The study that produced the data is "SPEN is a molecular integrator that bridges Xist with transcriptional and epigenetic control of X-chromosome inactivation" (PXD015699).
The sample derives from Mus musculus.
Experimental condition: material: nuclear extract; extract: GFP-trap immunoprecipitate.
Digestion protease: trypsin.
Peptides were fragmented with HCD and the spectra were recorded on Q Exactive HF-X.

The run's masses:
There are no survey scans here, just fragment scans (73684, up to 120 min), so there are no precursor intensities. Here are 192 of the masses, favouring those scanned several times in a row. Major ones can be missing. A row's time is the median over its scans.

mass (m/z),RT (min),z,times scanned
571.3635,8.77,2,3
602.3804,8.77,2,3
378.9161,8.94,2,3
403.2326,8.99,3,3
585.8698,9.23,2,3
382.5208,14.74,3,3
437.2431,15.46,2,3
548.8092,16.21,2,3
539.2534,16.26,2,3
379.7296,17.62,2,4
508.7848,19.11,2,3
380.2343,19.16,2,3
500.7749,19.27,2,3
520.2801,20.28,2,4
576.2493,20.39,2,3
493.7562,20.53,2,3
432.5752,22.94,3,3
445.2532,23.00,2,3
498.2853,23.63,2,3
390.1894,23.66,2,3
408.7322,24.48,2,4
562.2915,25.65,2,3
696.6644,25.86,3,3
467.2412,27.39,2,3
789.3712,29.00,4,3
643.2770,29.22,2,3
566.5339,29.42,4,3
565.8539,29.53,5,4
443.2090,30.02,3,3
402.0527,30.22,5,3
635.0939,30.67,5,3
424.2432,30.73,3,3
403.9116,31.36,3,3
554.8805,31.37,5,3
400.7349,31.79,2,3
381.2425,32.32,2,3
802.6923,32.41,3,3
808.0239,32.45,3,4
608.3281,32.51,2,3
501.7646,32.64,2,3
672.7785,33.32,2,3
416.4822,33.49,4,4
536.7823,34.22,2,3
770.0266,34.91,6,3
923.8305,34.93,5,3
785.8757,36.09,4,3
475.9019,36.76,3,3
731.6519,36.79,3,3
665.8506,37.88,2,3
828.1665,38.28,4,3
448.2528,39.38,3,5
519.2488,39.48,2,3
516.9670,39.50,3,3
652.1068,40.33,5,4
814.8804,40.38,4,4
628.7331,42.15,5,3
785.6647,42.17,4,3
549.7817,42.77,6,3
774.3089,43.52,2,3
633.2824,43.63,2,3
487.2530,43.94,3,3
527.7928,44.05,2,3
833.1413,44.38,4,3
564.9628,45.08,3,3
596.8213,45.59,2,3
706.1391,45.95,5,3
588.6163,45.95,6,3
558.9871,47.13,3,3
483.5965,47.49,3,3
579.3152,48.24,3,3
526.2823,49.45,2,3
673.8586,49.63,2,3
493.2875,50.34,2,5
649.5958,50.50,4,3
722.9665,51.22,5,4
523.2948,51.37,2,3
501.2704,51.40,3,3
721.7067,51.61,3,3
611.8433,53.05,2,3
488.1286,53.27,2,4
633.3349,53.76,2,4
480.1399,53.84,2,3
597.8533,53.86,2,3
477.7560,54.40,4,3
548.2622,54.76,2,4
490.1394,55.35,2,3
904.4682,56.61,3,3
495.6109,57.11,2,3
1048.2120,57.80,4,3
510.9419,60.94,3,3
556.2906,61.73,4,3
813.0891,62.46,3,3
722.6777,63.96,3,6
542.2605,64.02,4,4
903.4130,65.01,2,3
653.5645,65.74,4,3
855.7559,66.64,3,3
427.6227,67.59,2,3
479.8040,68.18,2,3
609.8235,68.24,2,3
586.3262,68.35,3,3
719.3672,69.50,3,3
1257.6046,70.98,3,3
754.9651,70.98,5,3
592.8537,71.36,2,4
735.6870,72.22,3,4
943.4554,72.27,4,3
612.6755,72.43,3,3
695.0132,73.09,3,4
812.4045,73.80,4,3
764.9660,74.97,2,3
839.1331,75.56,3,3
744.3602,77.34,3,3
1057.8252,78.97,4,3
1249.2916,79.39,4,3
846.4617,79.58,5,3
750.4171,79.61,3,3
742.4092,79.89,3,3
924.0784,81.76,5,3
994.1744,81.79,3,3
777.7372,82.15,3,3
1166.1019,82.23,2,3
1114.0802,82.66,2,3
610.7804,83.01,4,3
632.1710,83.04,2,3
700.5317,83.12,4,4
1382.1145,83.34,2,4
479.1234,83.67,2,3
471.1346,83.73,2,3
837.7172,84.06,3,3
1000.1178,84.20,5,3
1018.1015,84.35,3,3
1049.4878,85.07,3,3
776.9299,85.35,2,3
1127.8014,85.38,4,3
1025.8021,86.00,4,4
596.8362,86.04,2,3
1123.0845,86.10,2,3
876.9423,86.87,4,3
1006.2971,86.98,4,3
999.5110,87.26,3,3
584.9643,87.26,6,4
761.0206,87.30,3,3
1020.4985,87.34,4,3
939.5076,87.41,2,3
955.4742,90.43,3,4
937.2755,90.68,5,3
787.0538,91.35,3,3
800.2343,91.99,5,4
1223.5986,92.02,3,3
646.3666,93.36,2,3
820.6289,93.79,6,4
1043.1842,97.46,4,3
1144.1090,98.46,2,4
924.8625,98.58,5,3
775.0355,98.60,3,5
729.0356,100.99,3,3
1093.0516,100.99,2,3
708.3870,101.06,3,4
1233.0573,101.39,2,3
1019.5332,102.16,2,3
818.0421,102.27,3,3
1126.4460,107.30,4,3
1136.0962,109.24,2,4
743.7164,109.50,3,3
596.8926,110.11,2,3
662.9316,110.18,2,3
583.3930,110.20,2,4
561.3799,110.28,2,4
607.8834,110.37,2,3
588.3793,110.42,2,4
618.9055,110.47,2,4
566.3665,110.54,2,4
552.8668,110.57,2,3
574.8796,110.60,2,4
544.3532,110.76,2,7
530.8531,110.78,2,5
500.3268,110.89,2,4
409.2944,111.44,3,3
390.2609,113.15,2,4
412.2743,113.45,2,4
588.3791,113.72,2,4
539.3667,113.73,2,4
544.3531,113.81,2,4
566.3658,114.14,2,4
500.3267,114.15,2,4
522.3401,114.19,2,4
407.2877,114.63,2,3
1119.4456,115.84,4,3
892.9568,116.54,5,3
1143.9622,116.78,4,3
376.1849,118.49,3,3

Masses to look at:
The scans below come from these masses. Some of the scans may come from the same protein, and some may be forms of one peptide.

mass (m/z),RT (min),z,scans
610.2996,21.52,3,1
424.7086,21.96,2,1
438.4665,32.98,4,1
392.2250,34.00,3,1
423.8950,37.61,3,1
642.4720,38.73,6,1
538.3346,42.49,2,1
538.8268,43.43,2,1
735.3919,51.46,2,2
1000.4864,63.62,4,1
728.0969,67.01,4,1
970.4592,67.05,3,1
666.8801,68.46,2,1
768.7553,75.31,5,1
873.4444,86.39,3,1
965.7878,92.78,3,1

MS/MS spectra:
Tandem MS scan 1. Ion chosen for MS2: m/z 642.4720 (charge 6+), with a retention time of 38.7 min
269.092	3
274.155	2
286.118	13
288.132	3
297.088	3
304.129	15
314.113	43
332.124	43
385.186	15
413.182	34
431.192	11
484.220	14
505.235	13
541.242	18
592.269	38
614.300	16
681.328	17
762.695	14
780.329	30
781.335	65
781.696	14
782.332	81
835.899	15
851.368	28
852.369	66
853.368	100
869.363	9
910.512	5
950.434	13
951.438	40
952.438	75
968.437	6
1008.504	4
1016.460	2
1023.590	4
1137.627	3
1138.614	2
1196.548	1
Rank 1: no confident match

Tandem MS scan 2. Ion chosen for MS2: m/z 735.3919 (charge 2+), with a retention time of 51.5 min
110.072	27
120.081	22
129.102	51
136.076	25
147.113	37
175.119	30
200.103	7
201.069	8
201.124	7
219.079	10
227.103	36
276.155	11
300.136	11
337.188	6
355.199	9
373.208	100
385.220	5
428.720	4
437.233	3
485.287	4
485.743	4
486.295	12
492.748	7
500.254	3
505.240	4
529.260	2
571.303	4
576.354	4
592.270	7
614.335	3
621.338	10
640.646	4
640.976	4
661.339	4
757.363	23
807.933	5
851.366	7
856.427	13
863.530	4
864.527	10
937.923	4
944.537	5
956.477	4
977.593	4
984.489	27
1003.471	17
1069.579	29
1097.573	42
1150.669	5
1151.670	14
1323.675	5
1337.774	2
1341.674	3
Rank 1: LDRWADVQLPEK
Certainty: high, 99%
Lower-ranked matches: nothing close
Source protein: Putative helicase MOV-10 (Mov10, P23249)
Marked peaks: 129.102 [y1-H2O], 147.113 [y1], 201.124 [a2], 227.103 [int(PE)], 276.155 [y2], 355.199 [y3-H2O], 373.208 [y3], 385.220 [b3], 428.720 [b7(2+)], 486.295 [y4], 492.748 [b8(2+)], 571.303 [b4], 621.338 [y10(2+)], 757.363 [b6], 856.427 [b7], 984.489 [b8], 1069.579 [a9], 1097.573 [b9], 1323.675 [b11]

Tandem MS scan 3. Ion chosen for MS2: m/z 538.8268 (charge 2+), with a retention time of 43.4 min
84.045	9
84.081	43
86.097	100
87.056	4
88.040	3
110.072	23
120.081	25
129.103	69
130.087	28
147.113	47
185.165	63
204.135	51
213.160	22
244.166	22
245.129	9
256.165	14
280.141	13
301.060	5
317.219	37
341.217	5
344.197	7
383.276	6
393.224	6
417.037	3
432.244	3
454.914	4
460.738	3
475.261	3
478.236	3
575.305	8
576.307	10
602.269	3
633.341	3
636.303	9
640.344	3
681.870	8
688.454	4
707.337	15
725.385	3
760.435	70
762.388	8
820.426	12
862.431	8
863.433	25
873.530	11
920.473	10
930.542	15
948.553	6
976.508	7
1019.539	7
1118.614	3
Rank 1: LLRVYDLGK
Certainty: high, 99%
Lower-ranked matches: nothing close
Source protein: Splicing factor 3B subunit 3 (Sf3b3, Q921M3)
Marked peaks: 84.081 [K-NH3 immonium], 86.097 [L/I immonium], 88.040 [D immonium], 129.103 [y1-H2O], 130.087 [y1-NH3], 147.113 [y1], 204.135 [y2], 317.219 [y3], 383.276 [b3], 432.244 [y4], 760.435 [b6], 930.542 [b8]

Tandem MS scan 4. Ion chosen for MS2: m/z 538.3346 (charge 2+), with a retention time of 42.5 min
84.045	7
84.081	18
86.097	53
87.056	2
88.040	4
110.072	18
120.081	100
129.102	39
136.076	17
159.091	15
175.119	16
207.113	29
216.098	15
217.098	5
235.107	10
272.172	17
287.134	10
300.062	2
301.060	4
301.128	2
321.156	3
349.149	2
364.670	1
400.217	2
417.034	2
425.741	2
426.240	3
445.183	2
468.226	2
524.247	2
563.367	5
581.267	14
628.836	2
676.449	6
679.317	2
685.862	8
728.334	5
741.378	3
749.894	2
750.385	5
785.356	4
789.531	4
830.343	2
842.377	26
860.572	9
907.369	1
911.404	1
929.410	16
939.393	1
Rank 1: SQALLFIKR
Certainty: high, 99%
Lower-ranked matches: nothing close
Source protein: Symplekin (Sympk, Q80X82)
Marked peaks: 84.045 [Q-NH3 immonium], 84.081 [K-NH3 immonium], 86.097 [L/I immonium], 120.081 [F immonium], 175.119 [y1], 216.098 [b2], 287.134 [b3], 400.217 [b4], 563.367 [y4], 676.449 [y5], 789.531 [y6], 860.572 [y7]

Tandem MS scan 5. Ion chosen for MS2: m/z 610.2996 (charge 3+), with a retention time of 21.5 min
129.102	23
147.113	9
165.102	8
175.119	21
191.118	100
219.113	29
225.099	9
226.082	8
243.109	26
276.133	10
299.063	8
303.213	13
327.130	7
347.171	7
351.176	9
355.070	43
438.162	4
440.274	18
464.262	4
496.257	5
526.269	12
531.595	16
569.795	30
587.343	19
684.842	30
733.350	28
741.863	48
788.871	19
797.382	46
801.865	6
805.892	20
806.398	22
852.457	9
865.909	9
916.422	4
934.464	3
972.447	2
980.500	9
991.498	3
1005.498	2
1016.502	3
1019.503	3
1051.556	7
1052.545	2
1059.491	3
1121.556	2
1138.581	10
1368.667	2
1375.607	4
Rank 1: AFQNTESAQQHFHRK
Certainty: high, 99%
Lower-ranked matches: nothing close
Source protein: E3 SUMO-protein ligase ZNF451 (Znf451, Q8C0P7)
Marked peaks: 129.102 [y1-H2O], 147.113 [y1], 191.118 [a2], 219.113 [b2], 243.109 [int(QN)], 276.133 [int(FQ)], 303.213 [y2], 347.171 [b3], 440.274 [y3], 569.795 [y9(2+)], 587.343 [y4], 684.842 [y11(2+)], 733.350 [y12-NH3(2+)], 741.863 [y12(2+)], 797.382 [y13-NH3(2+)], 805.892 [y13(2+)], 806.398 [y13(2+) M+1], 852.457 [y6], 1051.556 [y8], 1121.556 [y9-NH3], 1138.581 [y9], 1368.667 [y11]

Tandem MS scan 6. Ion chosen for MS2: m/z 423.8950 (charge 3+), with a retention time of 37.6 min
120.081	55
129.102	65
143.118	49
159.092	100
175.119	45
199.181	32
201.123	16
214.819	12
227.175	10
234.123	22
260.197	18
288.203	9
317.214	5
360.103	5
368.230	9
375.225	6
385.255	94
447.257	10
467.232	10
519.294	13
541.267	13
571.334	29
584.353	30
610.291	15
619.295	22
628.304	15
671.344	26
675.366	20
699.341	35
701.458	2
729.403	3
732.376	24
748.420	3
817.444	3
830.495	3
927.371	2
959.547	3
Rank 1: GRPETSAWPLR
Certainty: high, 99%
Lower-ranked matches: nothing close
Source protein: Zinc finger and BTB domain containing 10 (Zbtb10, E9Q8X5)
Marked peaks: 159.092 [W immonium], 175.119 [y1], 288.203 [y2], 368.230 [y3-NH3], 385.255 [y3], 541.267 [b5], 571.334 [y4], 610.291 [b6-H2O], 628.304 [b6], 671.344 [a7], 699.341 [b7], 729.403 [y6]

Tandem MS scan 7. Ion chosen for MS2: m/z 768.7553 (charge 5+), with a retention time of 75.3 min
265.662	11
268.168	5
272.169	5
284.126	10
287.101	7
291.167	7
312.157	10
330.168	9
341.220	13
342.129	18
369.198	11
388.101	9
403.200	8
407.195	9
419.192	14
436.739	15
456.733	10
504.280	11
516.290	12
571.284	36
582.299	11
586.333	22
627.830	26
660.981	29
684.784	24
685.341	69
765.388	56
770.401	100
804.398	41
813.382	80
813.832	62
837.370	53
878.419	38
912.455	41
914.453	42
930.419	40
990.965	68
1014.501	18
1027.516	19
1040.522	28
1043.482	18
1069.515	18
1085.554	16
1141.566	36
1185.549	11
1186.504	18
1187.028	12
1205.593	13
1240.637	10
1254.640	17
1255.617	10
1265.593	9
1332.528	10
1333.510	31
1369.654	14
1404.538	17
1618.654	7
Rank 1: YS(-h2o)KDTGLM(ox)FCGWCQKIPEDGGGVDLTQVGHDELSR
Certainty: very low, 10%
Lower-ranked matches: YSKD(-h2o)TGLM(ox)FCGWCQKIPEDGGGVDLTQVGHDELSR [very low, 10%]; YSKDT(-h2o)GLM(ox)FCGWCQKIPEDGGGVDLTQVGHDELSR [very low, 5%]
The peaks do not settle the modification site.
Source protein: Zinc finger and BTB domain containing 10 (Zbtb10, E9Q8X5), if the peptide is right
Marked peaks under the best match: 287.101 [int(DGGG)], 312.157 [int(DLT-H2O)], 330.168 [int(DLT)], 342.129 [int(PED)], 407.195 [y7(2+)], 456.733 [y8(2+)], 504.280 [y4], 571.284 [y10(2+)], 627.830 [y11(2+)], 660.981 [y19(3+)], 685.341 [y12(2+)], 813.382 [y7], 912.455 [y8], 930.419 [b16(2+)], 990.965 [y19(2+)], 1040.522 [y9], 1043.482 [b18(2+)], 1069.515 [y29(3+)], 1141.566 [y10], 1186.504 [b22(2+)], 1254.640 [y11], 1369.654 [y12], 1618.654 [b14]

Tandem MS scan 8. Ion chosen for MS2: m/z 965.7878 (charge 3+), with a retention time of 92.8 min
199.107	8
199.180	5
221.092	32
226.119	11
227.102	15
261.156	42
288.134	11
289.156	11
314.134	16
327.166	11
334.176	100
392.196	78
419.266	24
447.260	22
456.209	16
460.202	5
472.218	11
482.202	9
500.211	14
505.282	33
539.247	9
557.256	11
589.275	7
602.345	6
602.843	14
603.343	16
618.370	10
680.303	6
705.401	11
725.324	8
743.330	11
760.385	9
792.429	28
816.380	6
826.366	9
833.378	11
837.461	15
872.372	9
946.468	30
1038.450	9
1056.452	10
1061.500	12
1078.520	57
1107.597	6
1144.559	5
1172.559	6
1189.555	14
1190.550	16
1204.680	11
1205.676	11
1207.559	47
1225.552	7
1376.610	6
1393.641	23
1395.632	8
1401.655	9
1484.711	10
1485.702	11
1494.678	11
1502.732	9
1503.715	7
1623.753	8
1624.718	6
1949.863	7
Rank 1: YGLLPESWPTQETWENGDSSLIMNK
Certainty: high, 99%
Lower-ranked matches: nothing close
Source protein: Zinc finger and BTB domain containing 10 (Zbtb10, E9Q8X5)
Marked peaks: 199.107 [int(PT)], 221.092 [b2], 227.102 [int(PE)], 261.156 [y2], 288.134 [int(TW)], 314.134 [int(PES)], 327.166 [int(PTQ)], 334.176 [b3], 392.196 [y3], 419.266 [a4], 447.260 [b4], 456.209 [int(PTQE)], 460.202 [int(TQET)], 472.218 [int(SWPT)], 500.211 [int(PESW)], 505.282 [y4], 557.256 [int(PTQET)], 618.370 [y5], 705.401 [y6], 760.385 [b7], 792.429 [y7], 946.468 [b8], 1061.500 [y10-NH3], 1078.520 [y10], 1144.559 [b10], 1189.555 [y11-H2O], 1190.550 [y11-NH3], 1207.559 [y11], 1376.610 [y12-NH3], 1393.641 [y12], 1401.655 [b12], 1484.711 [b13-H2O], 1485.702 [b13-NH3], 1494.678 [y13], 1502.732 [b13], 1623.753 [y14], 1949.863 [y17]

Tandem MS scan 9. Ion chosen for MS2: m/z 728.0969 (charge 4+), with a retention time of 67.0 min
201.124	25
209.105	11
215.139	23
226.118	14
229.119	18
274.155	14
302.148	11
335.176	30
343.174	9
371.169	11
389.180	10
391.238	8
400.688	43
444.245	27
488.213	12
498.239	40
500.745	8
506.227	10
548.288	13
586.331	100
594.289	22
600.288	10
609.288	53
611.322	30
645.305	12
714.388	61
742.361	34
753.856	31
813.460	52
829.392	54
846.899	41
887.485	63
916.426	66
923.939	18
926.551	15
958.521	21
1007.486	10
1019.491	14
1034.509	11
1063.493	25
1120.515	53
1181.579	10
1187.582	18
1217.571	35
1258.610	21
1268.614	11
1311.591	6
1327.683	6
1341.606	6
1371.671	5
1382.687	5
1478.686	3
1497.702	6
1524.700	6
Rank 1: TIYNHDFKPSYGTPAPGFSSMLYGMK
Certainty: fairly high, 90%
Lower-ranked matches: nothing close
Source protein: Putative helicase MOV-10 (Mov10, P23249)
Marked peaks: 215.139 [b2], 226.118 [int(APG)], 302.148 [int(PGF)], 335.176 [y3], 389.180 [int(PGFS)], 498.239 [y4], 506.227 [int(PSYGT)], 594.289 [y5-NH3], 600.288 [y11-H2O(2+)], 609.288 [y11(2+)], 611.322 [y5], 742.361 [y6], 753.856 [b13-H2O(2+)], 829.392 [y7], 846.899 [b15(2+)], 916.426 [y8], 923.939 [b17(2+)], 1019.491 [b8], 1063.493 [y9], 1120.515 [y10], 1217.571 [y11], 1524.700 [b13]

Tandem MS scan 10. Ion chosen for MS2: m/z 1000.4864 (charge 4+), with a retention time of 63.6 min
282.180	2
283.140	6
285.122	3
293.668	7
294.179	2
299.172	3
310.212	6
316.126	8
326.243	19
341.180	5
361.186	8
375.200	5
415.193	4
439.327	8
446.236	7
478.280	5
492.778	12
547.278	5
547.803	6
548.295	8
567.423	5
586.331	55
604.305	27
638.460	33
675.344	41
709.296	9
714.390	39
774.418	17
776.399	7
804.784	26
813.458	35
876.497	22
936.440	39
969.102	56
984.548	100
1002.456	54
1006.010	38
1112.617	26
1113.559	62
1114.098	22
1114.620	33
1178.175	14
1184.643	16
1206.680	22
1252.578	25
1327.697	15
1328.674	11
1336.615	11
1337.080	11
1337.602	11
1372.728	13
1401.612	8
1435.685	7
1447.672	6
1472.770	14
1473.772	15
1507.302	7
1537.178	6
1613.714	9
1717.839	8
Rank 1: unidentified

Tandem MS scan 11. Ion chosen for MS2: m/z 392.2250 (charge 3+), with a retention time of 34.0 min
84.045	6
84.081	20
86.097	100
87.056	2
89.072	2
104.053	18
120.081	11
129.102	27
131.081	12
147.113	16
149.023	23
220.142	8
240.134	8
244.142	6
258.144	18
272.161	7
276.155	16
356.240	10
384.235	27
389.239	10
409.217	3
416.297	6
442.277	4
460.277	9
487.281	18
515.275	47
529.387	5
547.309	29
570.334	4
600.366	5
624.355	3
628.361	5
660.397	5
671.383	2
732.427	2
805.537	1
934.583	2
Rank 1: GRAVMISAIEK
Certainty: high, 99%
Lower-ranked matches: nothing close
Source protein: Splicing factor 3B subunit 3 (Sf3b3, Q921M3)
Marked peaks: 84.045 [E-H2O immonium], 84.081 [K-NH3 immonium], 86.097 [L/I immonium], 104.053 [M immonium], 129.102 [y1-H2O], 147.113 [y1], 258.144 [b5(2+)], 272.161 [int(ISA)], 276.155 [y2], 356.240 [a4], 384.235 [b4], 389.239 [y3], 460.277 [y4], 487.281 [a5], 515.275 [b5], 547.309 [y5], 600.366 [a6], 628.361 [b6], 660.397 [y6]

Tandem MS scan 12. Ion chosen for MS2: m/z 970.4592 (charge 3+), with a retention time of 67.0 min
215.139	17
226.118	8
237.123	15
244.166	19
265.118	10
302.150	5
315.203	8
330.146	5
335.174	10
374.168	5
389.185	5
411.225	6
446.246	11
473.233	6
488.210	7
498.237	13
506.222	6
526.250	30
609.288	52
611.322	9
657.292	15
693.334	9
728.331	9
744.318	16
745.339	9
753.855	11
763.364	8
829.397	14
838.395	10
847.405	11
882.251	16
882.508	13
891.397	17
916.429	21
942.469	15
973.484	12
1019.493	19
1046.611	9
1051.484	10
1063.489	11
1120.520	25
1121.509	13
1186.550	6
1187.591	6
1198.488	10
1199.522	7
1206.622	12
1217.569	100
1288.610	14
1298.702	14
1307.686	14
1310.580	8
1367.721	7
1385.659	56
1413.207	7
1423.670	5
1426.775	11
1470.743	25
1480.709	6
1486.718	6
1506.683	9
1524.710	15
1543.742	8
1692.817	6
The same neutral mass as scan 9, at another charge and at about the same time. Shared peaks include scan 9's y4, y5, y7, y8, y9, y10, y11 and y11(2+).
Rank 1: TIYNHDFKPSYGTPAPGFSSMLYGMK
Certainty: high, 99%
Lower-ranked matches: nothing close
Source protein: Putative helicase MOV-10 (Mov10, P23249)
Marked peaks: 215.139 [b2], 226.118 [int(APG)], 302.150 [int(PGF)], 335.174 [y3], 498.237 [y4], 506.222 [int(PSYGT)], 609.288 [y11(2+)], 611.322 [y5], 693.334 [y13(2+)], 753.855 [b13-H2O(2+)], 763.364 [y15-H2O(2+)], 829.397 [y7], 838.395 [b15-NH3(2+)], 891.397 [b7], 916.429 [y8], 1019.493 [b8], 1063.489 [y9], 1120.520 [y10], 1186.550 [b10-NH3], 1217.569 [y11], 1288.610 [y12], 1385.659 [y13], 1423.670 [b12], 1486.718 [y14], 1506.683 [b13-H2O], 1524.710 [b13], 1543.742 [y15], 1692.817 [b15]

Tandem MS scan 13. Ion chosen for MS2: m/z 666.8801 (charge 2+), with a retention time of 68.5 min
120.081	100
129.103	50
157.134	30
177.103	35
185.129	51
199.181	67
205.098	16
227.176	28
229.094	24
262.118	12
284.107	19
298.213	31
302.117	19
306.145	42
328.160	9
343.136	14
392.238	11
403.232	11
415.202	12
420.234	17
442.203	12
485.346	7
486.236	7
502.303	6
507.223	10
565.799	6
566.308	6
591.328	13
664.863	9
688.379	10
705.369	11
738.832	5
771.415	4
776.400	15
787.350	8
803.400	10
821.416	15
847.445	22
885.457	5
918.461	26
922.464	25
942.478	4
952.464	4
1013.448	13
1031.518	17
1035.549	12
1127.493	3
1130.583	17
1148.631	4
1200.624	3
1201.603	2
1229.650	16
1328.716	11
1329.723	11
Rank 1: ALLLTGDFVQAGK
Certainty: high, 99%
Lower-ranked matches: nothing close
Source protein: Large ribosomal subunit protein mL46 (Mrpl46, Q9EQI8)
Marked peaks: 120.081 [F immonium], 129.103 [y1-H2O], 157.134 [a2], 185.129 [b2], 298.213 [b3], 403.232 [y4], 502.303 [y5], 566.308 [y11-NH3(2+)], 803.400 [y8-H2O], 821.416 [y8], 922.464 [y9], 1035.549 [y10], 1148.631 [y11]
Looks chimeric with: GFGFITFTNPEHASDAMR (3+, m/z 666.64): 205.098 [b2], 262.118 [b3], 787.350 [y7], 1013.448 [y9], 1127.493 [y10]

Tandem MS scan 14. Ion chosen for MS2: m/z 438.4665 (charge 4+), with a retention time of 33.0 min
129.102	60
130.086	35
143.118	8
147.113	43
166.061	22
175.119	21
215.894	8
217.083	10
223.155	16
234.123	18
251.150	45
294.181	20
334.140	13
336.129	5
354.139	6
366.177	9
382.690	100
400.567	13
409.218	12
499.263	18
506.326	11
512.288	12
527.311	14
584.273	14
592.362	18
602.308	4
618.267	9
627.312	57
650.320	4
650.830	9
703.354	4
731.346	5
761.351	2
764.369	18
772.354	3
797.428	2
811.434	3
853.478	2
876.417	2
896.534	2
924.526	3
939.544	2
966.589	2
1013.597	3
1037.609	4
Rank 1: SEHPPLCGRDHLSFR
Certainty: fairly high, 90%
Lower-ranked matches: nothing close
Source protein: Splicing factor 3B subunit 3 (Sf3b3, Q921M3)
Marked peaks: 175.119 [y1], 217.083 [b2], 336.129 [b3-H2O], 354.139 [b3], 409.218 [y3], 602.308 [y10(2+)], 650.830 [y11(2+)]

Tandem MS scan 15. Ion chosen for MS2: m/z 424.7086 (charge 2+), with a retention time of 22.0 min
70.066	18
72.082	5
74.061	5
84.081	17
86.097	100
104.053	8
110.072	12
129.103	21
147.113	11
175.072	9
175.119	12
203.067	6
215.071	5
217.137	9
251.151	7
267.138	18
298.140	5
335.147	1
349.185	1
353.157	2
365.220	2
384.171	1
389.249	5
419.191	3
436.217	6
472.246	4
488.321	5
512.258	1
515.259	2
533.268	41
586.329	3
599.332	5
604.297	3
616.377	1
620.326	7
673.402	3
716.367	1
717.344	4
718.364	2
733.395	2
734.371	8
Rank 1: DSLPSSSR
Certainty: high, 99%
Lower-ranked matches: nothing close
Source protein: Zinc finger and BTB domain containing 10 (Zbtb10, E9Q8X5)
Marked peaks: 70.066 [P immonium], 86.097 [L/I immonium], 175.072 [a2], 175.119 [y1], 203.067 [b2], 267.138 [y5(2+)], 298.140 [b3-H2O], 349.185 [y3], 419.191 [y4-NH3], 436.217 [y4], 515.259 [y5-H2O], 533.268 [y5], 716.367 [y7-NH3], 733.395 [y7]

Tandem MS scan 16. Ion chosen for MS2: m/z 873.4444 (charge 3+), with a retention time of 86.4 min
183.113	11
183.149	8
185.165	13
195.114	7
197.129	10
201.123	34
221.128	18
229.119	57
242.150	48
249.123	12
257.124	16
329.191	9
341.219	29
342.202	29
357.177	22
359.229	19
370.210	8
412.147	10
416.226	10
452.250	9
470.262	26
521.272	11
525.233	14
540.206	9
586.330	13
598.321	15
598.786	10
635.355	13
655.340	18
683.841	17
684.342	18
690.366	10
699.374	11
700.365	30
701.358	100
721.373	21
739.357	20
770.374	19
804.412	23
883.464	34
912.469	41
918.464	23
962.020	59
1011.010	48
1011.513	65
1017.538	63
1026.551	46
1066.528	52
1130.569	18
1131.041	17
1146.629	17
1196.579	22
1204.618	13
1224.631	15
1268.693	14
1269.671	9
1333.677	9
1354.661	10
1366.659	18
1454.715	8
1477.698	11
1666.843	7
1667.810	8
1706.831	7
Rank 1: LDLQQGQDLLQGLSKLS(ph)PSTSGPR
Certainty: high, 99%
Lower-ranked matches: nothing close
Source protein: Putative helicase MOV-10 (Mov10, P23249)
Marked peaks: 201.123 [a2], 229.119 [b2], 242.150 [int(LQ)], 257.124 [int(QQ)], 329.191 [y3], 342.202 [b3], 357.177 [int(DLQ)], 370.210 [int(LQQ)], 416.226 [y4], 452.250 [b4-H2O], 470.262 [b4], 598.321 [b5], 598.786 [y11(2+)], 655.340 [b6], 683.841 [y13(2+)], 684.342 [y13(2+) M+1], 701.358 [y7], 739.357 [y14-NH3(2+)], 770.374 [y8-H3PO4], 804.412 [y15(2+)], 883.464 [y9-H3PO4], 918.464 [y17(2+)], 962.020 [y19-H3PO4(2+)], 1011.010 [y19(2+)], 1011.513 [b9], 1066.528 [y20-NH3(2+)], 1146.629 [y22-H3PO4(2+)], 1196.579 [y11], 1268.693 [y13-H3PO4], 1366.659 [y13], 1477.698 [y14-NH3]

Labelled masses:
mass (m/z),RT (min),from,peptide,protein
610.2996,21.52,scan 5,AFQNTESAQQHFHRK,Znf451
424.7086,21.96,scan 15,DSLPSSSR,Zbtb10
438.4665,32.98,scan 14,SEHPPLCGRDHLSFR,Sf3b3
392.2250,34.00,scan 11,GRAVMISAIEK,Sf3b3
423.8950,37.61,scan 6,GRPETSAWPLR,Zbtb10
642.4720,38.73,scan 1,no label,-
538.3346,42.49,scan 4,SQALLFIKR,Sympk
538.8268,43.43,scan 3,LLRVYDLGK,Sf3b3
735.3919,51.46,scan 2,LDRWADVQLPEK,Mov10
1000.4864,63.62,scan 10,no label,-
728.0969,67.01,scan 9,TIYNHDFKPSYGTPAPGFSSMLYGMK,Mov10
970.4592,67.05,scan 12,TIYNHDFKPSYGTPAPGFSSMLYGMK,Mov10
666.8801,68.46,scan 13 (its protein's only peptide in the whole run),ALLLTGDFVQAGK,Mrpl46 (rests on one peptide)
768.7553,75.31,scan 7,YS(-h2o)KDTGLM(ox)FCGWCQKIPEDGGGVDLTQVGHDELSR (only a guess),"Zbtb10, if the peptide is right"
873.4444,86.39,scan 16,LDLQQGQDLLQGLSKLS(ph)PSTSGPR,Mov10
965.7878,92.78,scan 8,YGLLPESWPTQETWENGDSSLIMNK,Zbtb10

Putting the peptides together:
- Scans 2, 9, 12 and 16: 3 peptides of Putative helicase MOV-10 (Mov10, P23249). These scans cover residues 37-62, 79-90 and 954-977 of its 1004 residues.
- Scans 3, 11 and 14: 3 peptides of Splicing factor 3B subunit 3 (Sf3b3, Q921M3). These scans cover residues 127-137, 966-974 and 1150-1164 of its 1217 residues.
- Scans 6, 8 and 15: 3 peptides of Zinc finger and BTB domain containing 10 (Zbtb10, E9Q8X5). These scans cover residues 136-146, 481-488 and 689-713 of its 861 residues. Scan 7 may belong here too.